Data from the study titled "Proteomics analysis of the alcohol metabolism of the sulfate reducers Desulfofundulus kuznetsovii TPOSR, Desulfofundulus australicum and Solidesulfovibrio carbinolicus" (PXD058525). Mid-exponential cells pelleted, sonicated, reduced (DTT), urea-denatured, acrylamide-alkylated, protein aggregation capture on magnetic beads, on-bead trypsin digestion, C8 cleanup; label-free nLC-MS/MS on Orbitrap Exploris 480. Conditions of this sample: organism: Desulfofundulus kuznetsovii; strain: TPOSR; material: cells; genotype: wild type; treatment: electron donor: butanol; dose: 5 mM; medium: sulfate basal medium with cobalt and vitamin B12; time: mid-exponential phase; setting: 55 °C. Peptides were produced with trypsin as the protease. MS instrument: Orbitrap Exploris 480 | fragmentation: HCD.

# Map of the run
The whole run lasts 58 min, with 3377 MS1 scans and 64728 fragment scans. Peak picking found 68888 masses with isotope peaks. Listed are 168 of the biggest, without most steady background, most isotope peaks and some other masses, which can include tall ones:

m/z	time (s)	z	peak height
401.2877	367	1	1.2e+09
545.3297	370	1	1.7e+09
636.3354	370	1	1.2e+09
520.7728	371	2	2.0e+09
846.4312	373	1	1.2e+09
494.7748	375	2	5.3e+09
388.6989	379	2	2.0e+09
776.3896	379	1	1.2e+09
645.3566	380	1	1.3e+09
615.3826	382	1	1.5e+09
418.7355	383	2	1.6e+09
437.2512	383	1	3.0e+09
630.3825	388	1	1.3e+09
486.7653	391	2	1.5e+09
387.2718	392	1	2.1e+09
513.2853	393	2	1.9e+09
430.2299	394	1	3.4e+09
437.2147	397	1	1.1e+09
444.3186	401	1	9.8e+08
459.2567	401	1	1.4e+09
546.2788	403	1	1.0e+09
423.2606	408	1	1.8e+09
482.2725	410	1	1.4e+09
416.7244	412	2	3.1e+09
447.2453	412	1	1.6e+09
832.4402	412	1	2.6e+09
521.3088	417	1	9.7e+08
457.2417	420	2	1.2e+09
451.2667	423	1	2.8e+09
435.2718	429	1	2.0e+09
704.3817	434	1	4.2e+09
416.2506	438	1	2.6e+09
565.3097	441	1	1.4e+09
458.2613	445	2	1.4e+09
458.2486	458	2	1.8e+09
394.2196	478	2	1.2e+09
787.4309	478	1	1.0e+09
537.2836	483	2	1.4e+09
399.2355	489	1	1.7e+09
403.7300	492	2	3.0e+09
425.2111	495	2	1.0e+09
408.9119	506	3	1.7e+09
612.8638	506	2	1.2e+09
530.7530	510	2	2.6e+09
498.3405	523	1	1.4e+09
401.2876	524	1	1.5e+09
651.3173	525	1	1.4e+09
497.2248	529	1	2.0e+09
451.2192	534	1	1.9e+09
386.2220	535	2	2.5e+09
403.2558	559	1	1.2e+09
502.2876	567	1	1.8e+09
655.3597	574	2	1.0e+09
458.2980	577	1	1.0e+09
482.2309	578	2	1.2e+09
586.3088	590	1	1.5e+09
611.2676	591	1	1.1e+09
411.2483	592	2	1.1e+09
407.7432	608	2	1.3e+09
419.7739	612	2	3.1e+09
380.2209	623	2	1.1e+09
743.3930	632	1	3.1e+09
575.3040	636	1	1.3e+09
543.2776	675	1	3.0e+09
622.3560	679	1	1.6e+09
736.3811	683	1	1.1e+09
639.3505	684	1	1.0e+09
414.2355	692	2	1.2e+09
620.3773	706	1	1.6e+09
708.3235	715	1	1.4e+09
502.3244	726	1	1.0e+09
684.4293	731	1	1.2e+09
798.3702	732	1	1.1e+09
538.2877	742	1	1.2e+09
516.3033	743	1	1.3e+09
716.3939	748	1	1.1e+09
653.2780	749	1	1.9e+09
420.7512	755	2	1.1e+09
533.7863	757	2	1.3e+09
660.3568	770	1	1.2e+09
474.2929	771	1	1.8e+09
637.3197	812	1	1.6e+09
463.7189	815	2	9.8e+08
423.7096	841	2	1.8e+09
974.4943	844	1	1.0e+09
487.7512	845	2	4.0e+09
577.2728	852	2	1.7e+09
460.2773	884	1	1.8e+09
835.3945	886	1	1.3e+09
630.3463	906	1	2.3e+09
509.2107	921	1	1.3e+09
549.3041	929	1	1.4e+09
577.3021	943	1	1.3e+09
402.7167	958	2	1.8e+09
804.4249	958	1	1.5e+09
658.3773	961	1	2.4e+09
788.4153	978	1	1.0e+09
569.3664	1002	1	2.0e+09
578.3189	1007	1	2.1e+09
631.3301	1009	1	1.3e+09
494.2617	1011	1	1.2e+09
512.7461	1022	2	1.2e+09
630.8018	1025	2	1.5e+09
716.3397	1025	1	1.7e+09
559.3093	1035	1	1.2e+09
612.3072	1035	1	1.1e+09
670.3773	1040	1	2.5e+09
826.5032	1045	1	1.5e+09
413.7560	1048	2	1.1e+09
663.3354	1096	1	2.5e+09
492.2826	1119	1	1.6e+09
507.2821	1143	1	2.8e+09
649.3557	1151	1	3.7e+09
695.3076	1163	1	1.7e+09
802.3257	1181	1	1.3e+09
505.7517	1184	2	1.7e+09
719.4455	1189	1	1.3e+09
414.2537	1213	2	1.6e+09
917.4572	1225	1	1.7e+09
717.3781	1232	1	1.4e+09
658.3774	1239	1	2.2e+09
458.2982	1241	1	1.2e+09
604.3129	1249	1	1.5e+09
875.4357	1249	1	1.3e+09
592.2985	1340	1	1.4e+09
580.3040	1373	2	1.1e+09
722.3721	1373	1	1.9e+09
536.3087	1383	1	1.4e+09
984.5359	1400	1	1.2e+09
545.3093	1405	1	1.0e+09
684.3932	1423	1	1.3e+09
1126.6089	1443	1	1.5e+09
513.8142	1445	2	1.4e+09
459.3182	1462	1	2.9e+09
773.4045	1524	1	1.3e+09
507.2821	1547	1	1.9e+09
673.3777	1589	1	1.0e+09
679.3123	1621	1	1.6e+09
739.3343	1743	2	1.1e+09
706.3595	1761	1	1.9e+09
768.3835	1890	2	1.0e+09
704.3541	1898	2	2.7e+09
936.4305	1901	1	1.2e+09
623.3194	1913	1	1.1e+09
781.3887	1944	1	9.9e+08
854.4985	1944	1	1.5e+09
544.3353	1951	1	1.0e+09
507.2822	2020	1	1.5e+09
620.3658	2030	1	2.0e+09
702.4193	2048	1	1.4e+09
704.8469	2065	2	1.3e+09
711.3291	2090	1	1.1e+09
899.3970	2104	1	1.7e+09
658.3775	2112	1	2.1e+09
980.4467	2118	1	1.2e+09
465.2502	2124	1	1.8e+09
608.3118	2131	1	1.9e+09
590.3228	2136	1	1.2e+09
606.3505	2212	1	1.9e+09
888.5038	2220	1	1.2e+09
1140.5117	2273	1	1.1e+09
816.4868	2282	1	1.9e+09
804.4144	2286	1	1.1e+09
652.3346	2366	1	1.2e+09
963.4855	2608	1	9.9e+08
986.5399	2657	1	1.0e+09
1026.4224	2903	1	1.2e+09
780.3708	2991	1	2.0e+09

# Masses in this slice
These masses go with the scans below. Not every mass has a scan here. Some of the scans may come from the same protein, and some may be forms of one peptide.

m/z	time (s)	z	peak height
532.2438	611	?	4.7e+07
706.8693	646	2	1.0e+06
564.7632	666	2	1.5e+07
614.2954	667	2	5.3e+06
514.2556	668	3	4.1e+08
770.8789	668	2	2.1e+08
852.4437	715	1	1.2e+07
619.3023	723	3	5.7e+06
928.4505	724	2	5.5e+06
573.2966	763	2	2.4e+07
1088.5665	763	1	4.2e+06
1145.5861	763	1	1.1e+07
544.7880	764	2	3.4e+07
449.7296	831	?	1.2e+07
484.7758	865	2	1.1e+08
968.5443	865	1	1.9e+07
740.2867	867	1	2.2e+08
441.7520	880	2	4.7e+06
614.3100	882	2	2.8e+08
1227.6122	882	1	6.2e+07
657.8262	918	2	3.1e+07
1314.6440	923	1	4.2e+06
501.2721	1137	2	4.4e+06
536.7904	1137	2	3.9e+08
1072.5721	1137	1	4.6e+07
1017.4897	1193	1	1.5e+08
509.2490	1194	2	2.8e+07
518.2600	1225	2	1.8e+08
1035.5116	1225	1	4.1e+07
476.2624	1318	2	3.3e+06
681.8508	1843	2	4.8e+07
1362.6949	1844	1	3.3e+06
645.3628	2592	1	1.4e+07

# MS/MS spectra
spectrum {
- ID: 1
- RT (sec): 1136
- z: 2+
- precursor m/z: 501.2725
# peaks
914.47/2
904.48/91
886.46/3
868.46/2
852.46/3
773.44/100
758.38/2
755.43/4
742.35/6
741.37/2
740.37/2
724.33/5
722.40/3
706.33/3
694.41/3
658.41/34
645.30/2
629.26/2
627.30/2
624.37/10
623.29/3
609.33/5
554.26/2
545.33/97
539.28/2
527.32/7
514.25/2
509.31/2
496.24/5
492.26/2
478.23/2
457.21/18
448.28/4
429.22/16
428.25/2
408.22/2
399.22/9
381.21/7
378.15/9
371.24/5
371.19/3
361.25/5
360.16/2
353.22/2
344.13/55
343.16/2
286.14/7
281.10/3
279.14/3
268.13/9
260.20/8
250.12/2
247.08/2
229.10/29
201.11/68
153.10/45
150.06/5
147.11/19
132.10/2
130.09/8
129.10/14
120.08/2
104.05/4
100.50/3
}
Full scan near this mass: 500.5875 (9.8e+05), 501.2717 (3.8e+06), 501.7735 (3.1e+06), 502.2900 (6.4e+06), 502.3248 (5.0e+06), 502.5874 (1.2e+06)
Interpretation: PMDIPSTIK (confidence 99%)
Marked peaks: y7 773.44; y5 545.33; y8 904.48; a2 201.11; b3 344.13; y6 658.41; b2 229.10; y1 147.11; b4 457.21; a4 429.22; y1-18 129.10; int. IPST 399.22; int. PST-18 268.13; y1-17 130.09; y2 260.20; int. PST 286.14; y5-18 527.32; b7 742.35; b7-18 724.33; y4 448.28; imm(M) 104.05; y7-18 755.43; b6-18 623.29; int. MDI 360.16; precursor-18^2 492.26; int. MD 247.08

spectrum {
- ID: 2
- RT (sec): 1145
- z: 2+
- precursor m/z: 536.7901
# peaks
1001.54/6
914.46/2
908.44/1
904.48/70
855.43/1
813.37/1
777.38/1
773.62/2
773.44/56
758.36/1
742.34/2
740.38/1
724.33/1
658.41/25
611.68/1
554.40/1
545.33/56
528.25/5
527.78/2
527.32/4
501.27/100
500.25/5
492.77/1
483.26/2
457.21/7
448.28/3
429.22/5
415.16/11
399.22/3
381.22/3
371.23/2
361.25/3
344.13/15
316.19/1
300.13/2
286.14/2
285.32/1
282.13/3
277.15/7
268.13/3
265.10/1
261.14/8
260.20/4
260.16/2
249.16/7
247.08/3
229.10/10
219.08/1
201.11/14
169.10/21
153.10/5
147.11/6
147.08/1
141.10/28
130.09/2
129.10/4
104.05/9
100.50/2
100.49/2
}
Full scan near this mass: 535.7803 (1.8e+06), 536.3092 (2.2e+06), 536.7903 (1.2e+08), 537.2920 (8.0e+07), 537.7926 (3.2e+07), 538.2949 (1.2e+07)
Against scan 1, this peptide measures about 71.04 Da heavier. The two peak together, so the shorter may have broken off the longer in the ion source. Shared peaks include that scan's y1, y2, y4, y5, y6, y7 and y8. Moved by the same mass: scan 1's b2 to 300.13 (b3 here), b3 to 415.16 (b4 here), b4 to 528.25 (b5 here).
Interpretation: APMDIPSTIK (confidence 99%)
Marked peaks: y9^2 501.27; y8 904.48; y5 545.33; y7 773.44; a2 141.10; y6 658.41; b2 169.10; int. PMD 344.13; int. PM-28 201.11; b4 415.16; int. PM 229.10; imm(M) 104.05; int. PMDI 457.21; y1 147.11; y9 1001.54; b5 528.25; a5 500.25; y1-18 129.10; y2 260.20; y5-18 527.32; int. IPST 399.22; y4 448.28; int. PST-18 268.13; int. MD 247.08; b3-18 282.13; y3 361.25; y1-17 130.09; b3 300.13; int. PST 286.14; precursor-18^2 527.78; int. MD-28 219.08

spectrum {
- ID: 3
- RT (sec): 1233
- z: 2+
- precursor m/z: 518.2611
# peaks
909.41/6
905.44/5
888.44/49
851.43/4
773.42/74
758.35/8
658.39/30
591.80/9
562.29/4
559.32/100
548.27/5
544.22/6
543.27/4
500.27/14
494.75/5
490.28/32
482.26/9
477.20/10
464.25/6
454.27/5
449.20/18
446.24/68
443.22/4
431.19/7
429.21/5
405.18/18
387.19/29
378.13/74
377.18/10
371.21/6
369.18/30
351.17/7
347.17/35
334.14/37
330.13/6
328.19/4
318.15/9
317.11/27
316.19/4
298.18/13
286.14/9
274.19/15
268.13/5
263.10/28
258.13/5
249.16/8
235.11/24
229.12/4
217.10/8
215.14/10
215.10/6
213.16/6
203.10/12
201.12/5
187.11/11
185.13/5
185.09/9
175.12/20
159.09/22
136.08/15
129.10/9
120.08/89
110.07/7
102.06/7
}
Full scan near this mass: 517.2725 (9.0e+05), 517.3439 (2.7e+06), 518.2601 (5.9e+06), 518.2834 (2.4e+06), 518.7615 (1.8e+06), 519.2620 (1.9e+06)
Interpretation: FDDVLVGDR (confidence 99%)
Marked peaks: y5 559.32; imm(F) 120.08; b3 378.13; y7 773.42; y4 446.24; y8 888.44; y3 347.17; y6 658.39; b2 263.10; a2 235.11; y1 175.12; a4 449.20; int. DV-28 187.11; b4 477.20; int. DV 215.10; int. VL 213.16; y4-17 429.21; int. DVL 328.19; int. DDVL 443.22

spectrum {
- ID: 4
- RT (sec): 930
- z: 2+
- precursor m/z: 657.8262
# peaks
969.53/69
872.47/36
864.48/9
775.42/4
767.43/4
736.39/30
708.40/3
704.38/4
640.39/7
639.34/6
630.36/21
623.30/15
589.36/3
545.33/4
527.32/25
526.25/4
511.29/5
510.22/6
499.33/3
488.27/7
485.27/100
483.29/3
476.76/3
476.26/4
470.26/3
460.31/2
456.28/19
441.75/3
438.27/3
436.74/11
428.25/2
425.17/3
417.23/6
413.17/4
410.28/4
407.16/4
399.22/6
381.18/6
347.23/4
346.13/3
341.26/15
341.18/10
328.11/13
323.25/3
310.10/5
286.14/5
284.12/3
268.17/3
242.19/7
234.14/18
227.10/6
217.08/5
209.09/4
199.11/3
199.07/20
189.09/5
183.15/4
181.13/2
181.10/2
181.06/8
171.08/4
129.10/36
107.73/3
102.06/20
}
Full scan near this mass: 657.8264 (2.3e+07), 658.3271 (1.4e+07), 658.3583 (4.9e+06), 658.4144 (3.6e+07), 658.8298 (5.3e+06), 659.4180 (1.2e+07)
Interpretation: ESEPPADEIIKS (confidence 99%)
Marked peaks: y9^2 485.27; y9 969.53; y8 872.47; a1 102.06; b2-18 199.07; y2 234.14; int. PPADEI 623.30; b3-18 328.11; y8^2 436.74; int. IK 242.19; int. PADEII 639.34; int. PPAD 381.18; int. PPADE 510.22; int. EP 227.10; b2 217.08; a2 189.09; int. PADEI 526.25; y7 775.42; y3 347.23; y9-18^2 476.26; int. EP-18 209.09; int. PADE 413.17; y6 704.38; y9-17^2 476.76; b3 346.13; int. PAD 284.12; b4-18 425.17; y5 589.36; int. EP-28 199.11; y4 460.31

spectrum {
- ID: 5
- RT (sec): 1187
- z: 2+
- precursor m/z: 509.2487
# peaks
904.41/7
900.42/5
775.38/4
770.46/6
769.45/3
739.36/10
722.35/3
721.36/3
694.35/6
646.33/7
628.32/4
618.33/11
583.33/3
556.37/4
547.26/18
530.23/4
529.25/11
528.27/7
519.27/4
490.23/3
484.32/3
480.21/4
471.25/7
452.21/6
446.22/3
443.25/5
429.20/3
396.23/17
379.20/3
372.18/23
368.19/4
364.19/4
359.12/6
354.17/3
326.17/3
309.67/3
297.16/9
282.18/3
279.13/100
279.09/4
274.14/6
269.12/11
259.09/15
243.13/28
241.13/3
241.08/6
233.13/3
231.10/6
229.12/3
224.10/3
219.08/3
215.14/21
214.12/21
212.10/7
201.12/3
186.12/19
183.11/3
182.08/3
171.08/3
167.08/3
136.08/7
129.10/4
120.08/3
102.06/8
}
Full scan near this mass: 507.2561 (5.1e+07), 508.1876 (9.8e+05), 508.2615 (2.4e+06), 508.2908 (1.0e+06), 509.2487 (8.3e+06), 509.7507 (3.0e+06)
Interpretation: LEEVGPNPY (confidence 99%)
Marked peaks: y2 279.13; b2 243.13; b3 372.18; a2 215.14; y5 547.26; int. EE 259.09; int. GPN 269.12; b7 739.36; imm(E) 102.06; int. PN 212.10; b5 528.27; y6 646.33; imm(Y) 136.08; y8 904.41; b4 471.25; int. EE-18 241.08; int. EE-28 231.10; a4 443.25; y5-17 530.23; int. VGPN 368.19; y7 775.38; int. EV 229.12; y4 490.23; y1 182.08; b3-18 354.17; b7-18 721.36; b7-17 722.35; int. EV-28 201.12

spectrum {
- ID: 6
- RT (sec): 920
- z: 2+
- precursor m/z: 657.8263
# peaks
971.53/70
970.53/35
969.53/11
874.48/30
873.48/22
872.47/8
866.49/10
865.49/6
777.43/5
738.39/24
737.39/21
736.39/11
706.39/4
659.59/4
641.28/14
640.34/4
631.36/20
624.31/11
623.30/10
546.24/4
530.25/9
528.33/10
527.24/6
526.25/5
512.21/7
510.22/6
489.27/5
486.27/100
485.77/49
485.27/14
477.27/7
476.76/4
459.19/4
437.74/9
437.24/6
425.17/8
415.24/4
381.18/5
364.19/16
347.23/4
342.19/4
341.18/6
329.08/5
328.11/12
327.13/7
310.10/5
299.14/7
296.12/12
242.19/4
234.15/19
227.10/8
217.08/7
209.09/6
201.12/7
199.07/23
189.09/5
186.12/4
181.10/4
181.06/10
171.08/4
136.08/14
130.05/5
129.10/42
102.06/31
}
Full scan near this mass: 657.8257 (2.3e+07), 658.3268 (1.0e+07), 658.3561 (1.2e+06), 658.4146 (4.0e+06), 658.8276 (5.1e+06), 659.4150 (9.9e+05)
Same precursor as scan 4 and at about the same time. Shared peaks include that scan's b2, y2, y3, y8, y9 and y9^2.
Interpretation: ESEPPADEIIKS (confidence 80%); none of these (confidence 20%)
Marked peaks: a1 102.06; b2-18 199.07; y2 234.15; y9^2 485.27; b3-18 328.11; y9 969.53; y8 872.47; b2 217.08; a2 189.09; y3 347.23

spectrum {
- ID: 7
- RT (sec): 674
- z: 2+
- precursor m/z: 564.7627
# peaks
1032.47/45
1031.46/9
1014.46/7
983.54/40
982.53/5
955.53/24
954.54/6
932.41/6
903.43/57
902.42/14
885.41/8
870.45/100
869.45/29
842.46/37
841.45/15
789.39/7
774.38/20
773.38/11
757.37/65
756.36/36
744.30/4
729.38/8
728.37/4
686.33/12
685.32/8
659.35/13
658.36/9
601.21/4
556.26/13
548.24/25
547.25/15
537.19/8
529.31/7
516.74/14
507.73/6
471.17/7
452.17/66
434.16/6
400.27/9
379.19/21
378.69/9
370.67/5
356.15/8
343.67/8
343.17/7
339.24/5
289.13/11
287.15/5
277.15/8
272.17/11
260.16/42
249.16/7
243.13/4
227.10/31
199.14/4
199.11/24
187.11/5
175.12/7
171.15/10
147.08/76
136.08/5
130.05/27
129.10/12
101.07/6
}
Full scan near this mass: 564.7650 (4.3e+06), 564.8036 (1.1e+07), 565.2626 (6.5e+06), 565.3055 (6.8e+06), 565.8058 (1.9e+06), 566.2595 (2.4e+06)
Interpretation: PEEDEEKPR (confidence 99%)
Marked peaks: b2 227.10; a2 199.11; y7 902.42; y2 272.17; y6 773.38; y3 400.27; y5 658.36; y8 1031.46; b3 356.15; y4 529.31; y1 175.12; b4 471.17

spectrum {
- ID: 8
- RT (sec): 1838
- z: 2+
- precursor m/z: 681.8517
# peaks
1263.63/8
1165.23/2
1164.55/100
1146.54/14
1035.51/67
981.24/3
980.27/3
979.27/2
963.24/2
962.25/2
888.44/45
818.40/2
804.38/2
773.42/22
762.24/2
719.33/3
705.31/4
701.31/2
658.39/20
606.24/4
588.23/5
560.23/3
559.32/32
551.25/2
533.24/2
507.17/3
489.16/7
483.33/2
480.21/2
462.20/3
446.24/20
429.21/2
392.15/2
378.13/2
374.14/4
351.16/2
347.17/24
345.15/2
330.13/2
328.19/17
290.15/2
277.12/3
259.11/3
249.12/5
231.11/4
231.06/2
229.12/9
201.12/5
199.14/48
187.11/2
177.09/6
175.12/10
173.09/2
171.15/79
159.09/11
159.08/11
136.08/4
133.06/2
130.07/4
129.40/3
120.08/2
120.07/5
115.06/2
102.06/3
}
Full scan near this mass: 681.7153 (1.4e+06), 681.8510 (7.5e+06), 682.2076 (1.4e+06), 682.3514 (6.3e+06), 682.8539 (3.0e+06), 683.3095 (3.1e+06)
Against scan 3, this peptide measures about 327.18 Da heavier. Shared peaks include scan 3's y1, y3, y4, y5, y6, y7 and y8. Shifted by that mass: scan 3's b3 to 705.31 (b6 here), b4 to 804.38 (b7 here).
Interpretation: VVEFDDVLVGDR (confidence 99%)
Marked peaks: y10 1164.55; a2 171.15; y9 1035.51; b2 199.14; y8 888.44; y5 559.32; y3 347.17; y7 773.42; y6 658.39; y4 446.24; b3 328.19; y10-18 1146.54; y1 175.12; int. VE 229.12; y11 1263.63; int. EF-28 249.12; int. VE-28 201.12; b6 705.31; int. EFD-18 374.14; imm(E) 102.06; int. EF-18 259.11; int. EFDD 507.17; int. EF 277.12; imm(F) 120.08; int. DD 231.06; y4-17 429.21; int. FDD 378.13; b7 804.38; y2 290.15; int. EFD 392.15

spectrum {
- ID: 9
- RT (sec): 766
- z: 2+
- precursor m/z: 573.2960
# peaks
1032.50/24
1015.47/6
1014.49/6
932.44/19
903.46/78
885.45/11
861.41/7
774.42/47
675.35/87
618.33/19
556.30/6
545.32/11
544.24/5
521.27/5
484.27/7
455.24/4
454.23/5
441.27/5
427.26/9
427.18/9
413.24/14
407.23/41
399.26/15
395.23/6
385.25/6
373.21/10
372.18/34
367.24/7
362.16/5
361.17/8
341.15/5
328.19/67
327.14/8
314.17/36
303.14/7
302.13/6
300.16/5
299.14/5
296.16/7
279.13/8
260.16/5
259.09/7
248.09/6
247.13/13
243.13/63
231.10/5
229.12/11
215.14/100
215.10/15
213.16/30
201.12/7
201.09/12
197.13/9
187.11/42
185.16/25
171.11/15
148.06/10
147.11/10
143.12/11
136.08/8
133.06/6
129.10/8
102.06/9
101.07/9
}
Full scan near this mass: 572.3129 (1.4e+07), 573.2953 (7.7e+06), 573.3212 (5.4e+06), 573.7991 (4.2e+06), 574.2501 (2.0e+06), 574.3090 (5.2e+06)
Against scan 5, the neutral mass is about 128.09 Da heavier. Shared peaks include scan 5's b2 and b3. Shifted by that mass: scan 5's y2 to 407.23 (y3 here), y4 to 618.33 (y5 here), y5 to 675.35 (y6 here), y6 to 774.42 (y7 here), y7 to 903.46 (y8 here).
Interpretation: LEEVGPNPYK (confidence 99%)
Marked peaks: a2 215.14; y6 675.35; y8 903.46; b2 243.13; y7 774.42; y3 407.23; b3 372.18; y9 1032.50; y5 618.33; y8-18 885.45; int. EV 229.12; y1 147.11; imm(E) 102.06; imm(Y) 136.08; y1-18 129.10; int. EV-28 201.12; int. EE 259.09; y9-18 1014.49; y9-17 1015.47; y4 521.27; int. EE-28 231.10

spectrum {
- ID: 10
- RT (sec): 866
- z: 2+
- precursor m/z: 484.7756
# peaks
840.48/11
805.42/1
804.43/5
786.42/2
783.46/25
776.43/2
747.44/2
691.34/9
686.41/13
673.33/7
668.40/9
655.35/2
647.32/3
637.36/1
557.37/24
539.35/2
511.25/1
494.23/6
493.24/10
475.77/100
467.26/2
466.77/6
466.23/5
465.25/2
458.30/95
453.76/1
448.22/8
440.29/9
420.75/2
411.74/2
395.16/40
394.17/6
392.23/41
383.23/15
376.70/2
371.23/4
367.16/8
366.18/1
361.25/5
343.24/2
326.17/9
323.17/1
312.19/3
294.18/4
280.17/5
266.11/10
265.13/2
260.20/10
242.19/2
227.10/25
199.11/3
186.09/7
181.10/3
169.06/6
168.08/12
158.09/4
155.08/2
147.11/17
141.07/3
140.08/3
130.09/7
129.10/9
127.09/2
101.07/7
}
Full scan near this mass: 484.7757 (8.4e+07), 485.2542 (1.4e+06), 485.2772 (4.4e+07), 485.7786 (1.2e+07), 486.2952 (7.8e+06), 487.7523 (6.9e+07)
Interpretation: QGPEVPTLK (confidence 99%)
Marked peaks: precursor-18^2 475.77; y4 458.30; y7^2 392.23; b4-17 395.16; y7 783.46; int. PE 227.10; y5 557.37; y1 147.11; y7-18^2 383.23; y6 686.41; b2-18 168.08; y8 840.48; b3-17 266.11; b5-18 493.24; y2 260.20; b7-18 691.34; y4-18 440.29; y1-18 129.10; y6-18 668.40; int. PEV 326.17; b2 186.09; y1-17 130.09; a1 101.07; b2-17 169.06; b5-17 494.23; b4-18 394.17; b8-18 804.43; y3 361.25; a2 158.09; int. PTL-18 294.18; int. PT-18 181.10; int. PTL 312.19; int. PT 199.11; y8^2 420.75; int. GP 155.08; y5-18 539.35; y8-18^2 411.74; y3-18 343.24; y2-18 242.19; int. GP-28 127.09; b3-18 265.13; int. PEVPTL 637.36; b5 511.25

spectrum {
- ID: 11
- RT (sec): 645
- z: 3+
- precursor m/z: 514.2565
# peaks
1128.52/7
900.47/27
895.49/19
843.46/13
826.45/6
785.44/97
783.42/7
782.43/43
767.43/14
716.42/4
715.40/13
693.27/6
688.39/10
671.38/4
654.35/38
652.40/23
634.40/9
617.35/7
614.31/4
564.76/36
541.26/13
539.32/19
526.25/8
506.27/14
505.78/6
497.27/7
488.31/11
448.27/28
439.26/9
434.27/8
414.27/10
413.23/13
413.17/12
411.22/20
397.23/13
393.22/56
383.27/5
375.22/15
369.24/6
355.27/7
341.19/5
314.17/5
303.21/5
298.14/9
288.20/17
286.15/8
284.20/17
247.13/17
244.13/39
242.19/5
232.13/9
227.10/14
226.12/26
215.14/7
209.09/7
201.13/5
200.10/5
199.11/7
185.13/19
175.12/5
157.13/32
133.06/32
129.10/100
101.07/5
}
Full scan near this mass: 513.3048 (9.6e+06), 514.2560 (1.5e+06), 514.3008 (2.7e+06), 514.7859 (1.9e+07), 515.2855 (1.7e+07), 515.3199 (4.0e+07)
Interpretation: AIEVPEEDEEKPR (confidence 90%)
Marked peaks: y9^2 564.76; a2 157.13; b2 185.13; y9 1128.52; b3 314.17; y1 175.12; y10^2 614.31

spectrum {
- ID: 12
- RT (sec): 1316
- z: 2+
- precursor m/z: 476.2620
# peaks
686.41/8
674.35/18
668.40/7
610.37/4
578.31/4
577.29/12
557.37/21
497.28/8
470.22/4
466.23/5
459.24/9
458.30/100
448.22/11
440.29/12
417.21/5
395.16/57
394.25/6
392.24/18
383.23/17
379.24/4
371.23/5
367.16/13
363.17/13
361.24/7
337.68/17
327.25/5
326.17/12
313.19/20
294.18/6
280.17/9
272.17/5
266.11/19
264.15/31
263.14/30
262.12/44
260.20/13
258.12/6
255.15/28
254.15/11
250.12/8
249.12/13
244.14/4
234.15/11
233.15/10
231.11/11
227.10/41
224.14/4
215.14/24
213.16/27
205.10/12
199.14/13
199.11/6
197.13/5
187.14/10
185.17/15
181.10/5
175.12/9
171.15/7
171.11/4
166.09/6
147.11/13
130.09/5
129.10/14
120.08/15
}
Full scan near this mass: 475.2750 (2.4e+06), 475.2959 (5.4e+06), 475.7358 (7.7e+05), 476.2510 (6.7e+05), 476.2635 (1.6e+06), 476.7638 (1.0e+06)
Against scan 10, the neutral mass is about 17.03 Da lighter. Shared peaks include that scan's y1, y2, y3, y4, y5, y6 and y7^2.
Interpretation: [Gln->pyro-Glu]-QGPEVPTLK (confidence 99%)
Marked peaks: y4 458.30; b4 395.16; y5 557.37; b3 266.11; y7^2 392.24; y7-18^2 383.23; y1-18 129.10; y2 260.20; y1 147.11; a4 367.16; y4-18 440.29; int. PEV 326.17; y6 686.41; y6-18 668.40; y3 361.24; y1-17 130.09

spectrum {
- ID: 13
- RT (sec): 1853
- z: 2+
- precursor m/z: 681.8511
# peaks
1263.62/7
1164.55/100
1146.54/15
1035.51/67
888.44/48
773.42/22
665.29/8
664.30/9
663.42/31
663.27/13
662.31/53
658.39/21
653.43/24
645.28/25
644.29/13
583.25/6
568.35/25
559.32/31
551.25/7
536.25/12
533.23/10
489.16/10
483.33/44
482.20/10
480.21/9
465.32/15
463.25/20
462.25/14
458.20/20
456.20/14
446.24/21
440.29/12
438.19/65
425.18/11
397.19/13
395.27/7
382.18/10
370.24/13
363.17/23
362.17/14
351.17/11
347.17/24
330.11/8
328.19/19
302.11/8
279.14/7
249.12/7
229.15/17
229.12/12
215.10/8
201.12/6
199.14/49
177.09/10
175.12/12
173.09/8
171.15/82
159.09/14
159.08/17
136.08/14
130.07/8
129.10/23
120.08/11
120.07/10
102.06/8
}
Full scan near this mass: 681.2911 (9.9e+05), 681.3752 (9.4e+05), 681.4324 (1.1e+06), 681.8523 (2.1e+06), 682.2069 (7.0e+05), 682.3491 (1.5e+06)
The same precursor as scan 8 and at about the same time. The peaks in common include scan 8's y4, y5, y6, y7, y8, y9, y10 and y11.
Interpretation: VVEFDDVLVGDR (confidence 99%)
Marked peaks: y10 1164.55; a2 171.15; y9 1035.51; b2 199.14; y8 888.44; y5 559.32; y3 347.17; y7 773.42; y4 446.24; y6 658.39; b3 328.19; y10-18 1146.54; int. VE 229.12; y1 175.12; imm(F) 120.08; imm(E) 102.06; int. DV 215.10; y11 1263.62; int. VE-28 201.12

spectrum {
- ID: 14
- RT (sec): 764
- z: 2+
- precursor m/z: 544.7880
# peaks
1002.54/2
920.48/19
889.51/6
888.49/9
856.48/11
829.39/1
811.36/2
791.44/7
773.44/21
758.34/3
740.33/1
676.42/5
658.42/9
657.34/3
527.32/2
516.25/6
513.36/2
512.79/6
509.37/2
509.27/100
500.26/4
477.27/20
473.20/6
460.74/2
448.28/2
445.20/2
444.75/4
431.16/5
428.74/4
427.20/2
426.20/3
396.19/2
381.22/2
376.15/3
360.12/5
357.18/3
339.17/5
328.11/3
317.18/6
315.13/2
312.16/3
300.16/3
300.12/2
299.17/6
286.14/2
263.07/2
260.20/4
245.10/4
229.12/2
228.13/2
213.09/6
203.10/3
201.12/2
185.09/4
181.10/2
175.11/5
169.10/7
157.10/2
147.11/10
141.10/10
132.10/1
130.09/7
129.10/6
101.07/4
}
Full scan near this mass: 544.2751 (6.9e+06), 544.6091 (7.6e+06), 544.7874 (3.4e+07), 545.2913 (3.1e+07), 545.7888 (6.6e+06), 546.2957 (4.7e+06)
Against scan 2, this peptide measures about 16.00 Da heavier. Shared peaks include scan 2's b2, y1, y2, y4, y6 and y7. Shifted by that mass, divided by the ion's charge: scan 2's b4 to 431.16, y8 to 920.48, y9^2 to 509.27.
Interpretation: APM[Oxidation]DIPSTIK (confidence 99%)
Marked peaks: y9^2 509.27; y7 773.44; y9-64^2 477.27; y8 920.48; y8-64 856.48; a2 141.10; y1 147.11; y6 658.42; y1-17 130.09; b2 169.10; precursor-64^2 512.79; y1-18 129.10; int. PM[Oxidation]DI 473.20; b4 431.16; int. PM[Oxidation]D 360.12; int. PS 185.09; y2 260.20; y9-18^2 500.26; y8-64^2 428.74; int. PM[Oxidation] 245.10; int. M[Oxidation]DI 376.15; int. PST 286.14; y5-18 527.32; int. DI-28 201.12; y8^2 460.74; int. PS-28 157.10; int. DI 229.12; y4 448.28; b8-18 811.36

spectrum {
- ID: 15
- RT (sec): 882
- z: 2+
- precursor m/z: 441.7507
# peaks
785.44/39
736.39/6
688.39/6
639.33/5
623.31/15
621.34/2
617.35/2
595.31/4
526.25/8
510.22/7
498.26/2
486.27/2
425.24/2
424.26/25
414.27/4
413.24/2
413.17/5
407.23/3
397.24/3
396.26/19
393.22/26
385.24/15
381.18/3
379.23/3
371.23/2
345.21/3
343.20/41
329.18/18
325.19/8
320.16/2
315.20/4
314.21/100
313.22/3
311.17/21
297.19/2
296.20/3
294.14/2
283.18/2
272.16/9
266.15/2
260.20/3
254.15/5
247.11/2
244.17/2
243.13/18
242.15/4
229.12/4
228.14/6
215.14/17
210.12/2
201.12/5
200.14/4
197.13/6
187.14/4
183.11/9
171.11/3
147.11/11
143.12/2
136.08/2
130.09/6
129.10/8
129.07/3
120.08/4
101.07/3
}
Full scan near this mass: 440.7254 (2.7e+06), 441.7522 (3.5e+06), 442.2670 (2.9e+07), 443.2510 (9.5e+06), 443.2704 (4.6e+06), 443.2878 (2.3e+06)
Interpretation: PPADEIIK (confidence 99%)
Marked peaks: y7 785.44; y7^2 393.22; b6 623.31; y1 147.11; y1-18 129.10; int. PADEI 526.25; b5 510.22; y6 688.39; y1-17 130.09; b7 736.39; int. PADE 413.17; a6 595.31; y2 260.20; b4 381.18; b3 266.15; y5 617.35

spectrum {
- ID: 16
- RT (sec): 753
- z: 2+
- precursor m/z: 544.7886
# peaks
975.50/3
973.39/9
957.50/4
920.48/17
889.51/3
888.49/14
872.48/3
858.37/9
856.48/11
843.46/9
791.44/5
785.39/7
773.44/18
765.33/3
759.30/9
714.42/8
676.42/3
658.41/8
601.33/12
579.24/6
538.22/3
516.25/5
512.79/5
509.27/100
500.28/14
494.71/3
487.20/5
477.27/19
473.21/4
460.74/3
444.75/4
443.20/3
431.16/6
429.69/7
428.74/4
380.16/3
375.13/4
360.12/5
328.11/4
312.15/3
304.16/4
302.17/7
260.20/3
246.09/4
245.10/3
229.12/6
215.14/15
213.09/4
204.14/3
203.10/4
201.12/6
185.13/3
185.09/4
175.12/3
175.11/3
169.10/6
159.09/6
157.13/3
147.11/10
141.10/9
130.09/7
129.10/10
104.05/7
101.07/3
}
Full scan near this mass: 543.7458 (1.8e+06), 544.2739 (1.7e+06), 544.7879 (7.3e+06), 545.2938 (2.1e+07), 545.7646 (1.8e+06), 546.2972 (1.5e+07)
The same precursor as scan 14 and at about the same time. The peaks in common include that scan's b4, y1, y2, y6, y7, y8, y8^2 and y9^2.
Interpretation: APM[Oxidation]DIPSTIK (confidence 99%)
Marked peaks: y9^2 509.27; y9-64^2 477.27; y7 773.44; y8 920.48; y8-64 856.48; y1 147.11; y1-18 129.10; a2 141.10; y6 658.41; imm(M) 104.05; int. STI 302.17; y1-17 130.09; b4 431.16; b2 169.10; precursor-64^2 512.79; int. PM[Oxidation]D 360.12; int. PM[Oxidation]DI 473.21; y8-64^2 428.74; y8^2 460.74; y2 260.20

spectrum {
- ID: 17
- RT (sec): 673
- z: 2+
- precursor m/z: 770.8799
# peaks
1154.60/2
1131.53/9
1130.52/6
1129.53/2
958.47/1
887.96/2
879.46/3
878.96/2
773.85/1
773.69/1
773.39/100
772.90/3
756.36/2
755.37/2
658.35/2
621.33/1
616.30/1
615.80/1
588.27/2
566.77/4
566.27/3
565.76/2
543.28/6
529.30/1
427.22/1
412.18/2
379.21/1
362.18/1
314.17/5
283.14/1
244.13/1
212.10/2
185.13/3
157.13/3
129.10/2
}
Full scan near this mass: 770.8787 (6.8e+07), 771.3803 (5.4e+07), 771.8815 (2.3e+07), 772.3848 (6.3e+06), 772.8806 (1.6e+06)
Interpretation: AIEVPEEDEEKPR (confidence 85%); none of these (confidence 15%)
Marked peaks: y6 773.39; b3 314.17; b2 185.13; a2 157.13; y5 658.35; y6-18 755.37; b6-18 621.33

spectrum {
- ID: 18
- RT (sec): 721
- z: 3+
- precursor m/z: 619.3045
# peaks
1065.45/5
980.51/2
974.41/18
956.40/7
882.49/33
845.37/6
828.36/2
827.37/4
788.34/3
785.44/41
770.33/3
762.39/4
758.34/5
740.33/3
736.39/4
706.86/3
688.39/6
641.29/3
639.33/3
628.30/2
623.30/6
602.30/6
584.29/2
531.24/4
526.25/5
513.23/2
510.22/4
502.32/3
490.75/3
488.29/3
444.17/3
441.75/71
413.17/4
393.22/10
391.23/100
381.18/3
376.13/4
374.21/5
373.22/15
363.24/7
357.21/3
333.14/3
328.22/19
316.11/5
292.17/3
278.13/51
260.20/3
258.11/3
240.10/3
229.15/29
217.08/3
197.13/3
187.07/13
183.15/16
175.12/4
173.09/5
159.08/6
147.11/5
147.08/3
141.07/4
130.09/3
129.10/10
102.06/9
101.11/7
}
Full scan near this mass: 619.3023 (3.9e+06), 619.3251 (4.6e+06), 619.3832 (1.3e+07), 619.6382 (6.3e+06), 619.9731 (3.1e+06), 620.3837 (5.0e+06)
Against scan 15, this peptide measures about 973.40 Da heavier. The peaks in common include scan 15's y1, y2, y6, y7 and y7^2.
Interpretation: ADEQGKESEPPADEIIK (confidence 99%)
Marked peaks: y8^2 441.75; y7 785.44; y8 882.49; b9 974.41; b2 187.07; y1-18 129.10; y7^2 393.22; imm(E) 102.06; imm(K) 101.11; b9-18 956.40; int. PPADEI 623.30; a2 159.08; y6 688.39; b8 845.37; y1 147.11; b3 316.11; b7 758.34; int. PADEI 526.25; int. PPADE 510.22; y14-17^2 762.39; int. PADE 413.17; y4 502.32; y13^2 706.86; int. PADEII 639.33; b4 444.17; y1-17 130.09; int. PPAD 381.18; y2 260.20; b7-18 740.33

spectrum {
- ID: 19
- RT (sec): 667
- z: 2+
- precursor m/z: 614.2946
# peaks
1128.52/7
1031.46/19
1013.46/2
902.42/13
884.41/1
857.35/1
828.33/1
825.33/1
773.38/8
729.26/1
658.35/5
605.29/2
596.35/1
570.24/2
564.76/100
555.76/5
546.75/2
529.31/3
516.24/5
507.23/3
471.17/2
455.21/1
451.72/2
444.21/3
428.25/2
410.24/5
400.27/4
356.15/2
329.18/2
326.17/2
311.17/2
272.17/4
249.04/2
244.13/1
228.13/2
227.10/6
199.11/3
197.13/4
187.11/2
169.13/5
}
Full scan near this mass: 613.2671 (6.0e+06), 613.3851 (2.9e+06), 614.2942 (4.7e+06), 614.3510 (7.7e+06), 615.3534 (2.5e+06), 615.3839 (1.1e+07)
Compared with scan 7, the neutral mass is about 99.06 Da heavier. The two peak together, so the shorter may have broken off the longer in the ion source. The peaks in common include scan 7's y2, y3, y4, y5, y6, y7 and y8. Shifted by that mass: that scan's b2 to 326.17 (b3 here), b3 to 455.21 (b4 here), b4 to 570.24 (b5 here).
Interpretation: VPEEDEEKPR (confidence 99%)
Marked peaks: y9^2 564.76; y8 1031.46; y7 902.42; y6 773.38; y9 1128.52; int. PE 227.10; a2 169.13; y5 658.35; y8^2 516.24; y9-18^2 555.76; y2 272.17; b2 197.13; y3 400.27; y8-18^2 507.23; int. PE-28 199.11; y4 529.31; int. PEE 356.15; precursor-18^2 605.29; int. PEED 471.17; y8-18 1013.46; b3 326.17; y7^2 451.72; b5 570.24; int. PEEDEE 729.26; b7 828.33; b4 455.21; y7-18 884.41

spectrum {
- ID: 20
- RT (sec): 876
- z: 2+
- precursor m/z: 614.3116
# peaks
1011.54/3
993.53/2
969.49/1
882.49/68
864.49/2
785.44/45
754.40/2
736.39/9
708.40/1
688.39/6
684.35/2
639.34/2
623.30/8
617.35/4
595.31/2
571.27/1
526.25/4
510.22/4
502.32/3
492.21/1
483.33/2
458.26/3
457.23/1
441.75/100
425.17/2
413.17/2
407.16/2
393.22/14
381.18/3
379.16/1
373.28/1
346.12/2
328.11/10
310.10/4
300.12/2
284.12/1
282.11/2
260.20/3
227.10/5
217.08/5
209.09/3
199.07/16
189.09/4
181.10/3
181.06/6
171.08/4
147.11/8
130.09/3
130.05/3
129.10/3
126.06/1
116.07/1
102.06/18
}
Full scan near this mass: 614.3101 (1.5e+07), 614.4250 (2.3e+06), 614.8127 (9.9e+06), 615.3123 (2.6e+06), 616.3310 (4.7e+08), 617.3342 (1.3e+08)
Against scan 4, the neutral mass is about 87.03 Da lighter. Recurring here: scan 4's b2 and b3. Moved by the same mass: scan 4's y2 to 147.11 (y1 here), y3 to 260.20 (y2 here), y4 to 373.28 (y3 here), y5 to 502.32 (y4 here), y6 to 617.35 (y5 here).
Interpretation: ESEPPADEIIK (confidence 99%)
Marked peaks: y8^2 441.75; y8 882.49; y7 785.44; a1 102.06; b2-18 199.07; y7^2 393.22; b3-18 328.11; int. PPADEI 623.30; y1 147.11; y6 688.39; b2 217.08; int. EP 227.10; int. PADEI 526.25; y5 617.35; a2 189.09; int. PPADE 510.22; int. EP-18 209.09; y1-18 129.10; y4 502.32; y2 260.20; y9 1011.54; int. PPAD 381.18; y1-17 130.09; y9-18 993.53; y8-18 864.49; b3 346.12; int. PADE 413.17; int. PADEII 639.34; b4-18 425.17; y3 373.28; int. PAD 284.12

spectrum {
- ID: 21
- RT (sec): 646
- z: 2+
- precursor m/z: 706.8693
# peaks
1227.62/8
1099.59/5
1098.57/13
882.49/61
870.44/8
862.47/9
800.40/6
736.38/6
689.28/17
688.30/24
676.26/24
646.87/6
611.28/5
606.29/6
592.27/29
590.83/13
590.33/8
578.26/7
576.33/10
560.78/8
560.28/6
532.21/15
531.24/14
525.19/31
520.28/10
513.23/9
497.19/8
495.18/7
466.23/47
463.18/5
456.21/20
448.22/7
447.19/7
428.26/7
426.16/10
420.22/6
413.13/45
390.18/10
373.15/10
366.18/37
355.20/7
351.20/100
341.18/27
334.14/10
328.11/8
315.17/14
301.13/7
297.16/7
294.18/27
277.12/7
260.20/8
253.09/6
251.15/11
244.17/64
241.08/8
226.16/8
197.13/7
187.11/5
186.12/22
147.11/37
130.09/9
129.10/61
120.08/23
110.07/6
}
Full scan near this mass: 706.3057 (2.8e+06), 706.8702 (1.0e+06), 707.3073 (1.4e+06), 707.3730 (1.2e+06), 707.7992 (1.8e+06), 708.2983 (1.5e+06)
Against scan 20, the neutral mass is about 185.12 Da heavier. Shared peaks include scan 20's y1, y2 and y8. Moved by the same mass: that scan's b3 to 531.24 (b5 here).
Interpretation: GKESEPPADEIIK (confidence 99%)
Marked peaks: y8 882.49; y1-18 129.10; y1 147.11; b2 186.12; b9^2 456.21; b3 315.17; b5 531.24; y10 1098.57; b8-17^2 390.18; b5-18 513.23; y1-17 130.09; y11 1227.62; y2 260.20; b3-18 297.16; b6-17 611.28

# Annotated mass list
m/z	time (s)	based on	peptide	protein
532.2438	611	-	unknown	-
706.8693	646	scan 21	GKESEPPADEIIK	Putative adenylylsulfate reductase-associated electron transfer protein QmoB (A0A1M6L585)
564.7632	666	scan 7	PEEDEEKPR	Putative adenylylsulfate reductase-associated electron transfer protein QmoB (A0A1M6L585)
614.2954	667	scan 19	VPEEDEEKPR	Putative adenylylsulfate reductase-associated electron transfer protein QmoB (A0A1M6L585)
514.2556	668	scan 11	AIEVPEEDEEKPR	Putative adenylylsulfate reductase-associated electron transfer protein QmoB (A0A1M6L585)
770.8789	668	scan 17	AIEVPEEDEEKPR	Putative adenylylsulfate reductase-associated electron transfer protein QmoB (A0A1M6L585)
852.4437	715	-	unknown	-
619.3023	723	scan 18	ADEQGKESEPPADEIIK	Putative adenylylsulfate reductase-associated electron transfer protein QmoB (A0A1M6L585)
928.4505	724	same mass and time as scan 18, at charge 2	ADEQGKESEPPADEIIK	Putative adenylylsulfate reductase-associated electron transfer protein QmoB (A0A1M6L585)
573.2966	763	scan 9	LEEVGPNPYK	Putative adenylylsulfate reductase-associated electron transfer protein QmoB (A0A1M6L585)
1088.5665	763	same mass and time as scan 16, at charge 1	APM[Oxidation]DIPSTIK	Putative adenylylsulfate reductase-associated electron transfer protein QmoB (A0A1M6L585)
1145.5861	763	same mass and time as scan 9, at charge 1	LEEVGPNPYK	Putative adenylylsulfate reductase-associated electron transfer protein QmoB (A0A1M6L585)
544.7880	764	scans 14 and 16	APM[Oxidation]DIPSTIK	Putative adenylylsulfate reductase-associated electron transfer protein QmoB (A0A1M6L585)
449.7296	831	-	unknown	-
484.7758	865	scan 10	QGPEVPTLK	Putative adenylylsulfate reductase-associated electron transfer protein QmoB (A0A1M6L585)
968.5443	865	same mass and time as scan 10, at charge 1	QGPEVPTLK	Putative adenylylsulfate reductase-associated electron transfer protein QmoB (A0A1M6L585)
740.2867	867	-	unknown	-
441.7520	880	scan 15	PPADEIIK	Putative adenylylsulfate reductase-associated electron transfer protein QmoB (A0A1M6L585)
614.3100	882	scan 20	ESEPPADEIIK	Putative adenylylsulfate reductase-associated electron transfer protein QmoB (A0A1M6L585)
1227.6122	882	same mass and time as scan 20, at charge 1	ESEPPADEIIK	Putative adenylylsulfate reductase-associated electron transfer protein QmoB (A0A1M6L585)
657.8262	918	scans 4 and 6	ESEPPADEIIKS	Putative adenylylsulfate reductase-associated electron transfer protein QmoB (A0A1M6L585)
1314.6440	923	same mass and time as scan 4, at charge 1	ESEPPADEIIKS	Putative adenylylsulfate reductase-associated electron transfer protein QmoB (A0A1M6L585)
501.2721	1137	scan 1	PMDIPSTIK	Putative adenylylsulfate reductase-associated electron transfer protein QmoB (A0A1M6L585)
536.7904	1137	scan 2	APMDIPSTIK	Putative adenylylsulfate reductase-associated electron transfer protein QmoB (A0A1M6L585)
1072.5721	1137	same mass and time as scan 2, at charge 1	APMDIPSTIK	Putative adenylylsulfate reductase-associated electron transfer protein QmoB (A0A1M6L585)
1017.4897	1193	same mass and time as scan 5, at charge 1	LEEVGPNPY	Putative adenylylsulfate reductase-associated electron transfer protein QmoB (A0A1M6L585)
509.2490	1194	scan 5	LEEVGPNPY	Putative adenylylsulfate reductase-associated electron transfer protein QmoB (A0A1M6L585)
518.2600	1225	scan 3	FDDVLVGDR	Putative adenylylsulfate reductase-associated electron transfer protein QmoB (A0A1M6L585)
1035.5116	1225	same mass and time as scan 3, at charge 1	FDDVLVGDR	Putative adenylylsulfate reductase-associated electron transfer protein QmoB (A0A1M6L585)
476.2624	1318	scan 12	[Gln->pyro-Glu]-QGPEVPTLK	Putative adenylylsulfate reductase-associated electron transfer protein QmoB (A0A1M6L585)
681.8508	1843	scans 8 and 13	VVEFDDVLVGDR	Putative adenylylsulfate reductase-associated electron transfer protein QmoB (A0A1M6L585)
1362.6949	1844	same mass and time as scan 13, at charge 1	VVEFDDVLVGDR	Putative adenylylsulfate reductase-associated electron transfer protein QmoB (A0A1M6L585)
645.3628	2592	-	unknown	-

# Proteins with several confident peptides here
- Scans 1, 2, 3, 4, 5, 7, 8, 9, 10, 11, 12, 13, 14, 15, 16, 17, 18, 19, 20 and 21: 15 peptides of Putative adenylylsulfate reductase-associated electron transfer protein QmoB (SAMN02745219_03060, A0A1M6L585, Desulfofundulus thermosubterraneus). These scans cover residues 380-391, 420-437, 446-454, 482-491, 591-603 and 725-734 of its 736 residues. Scan 6 may belong here too.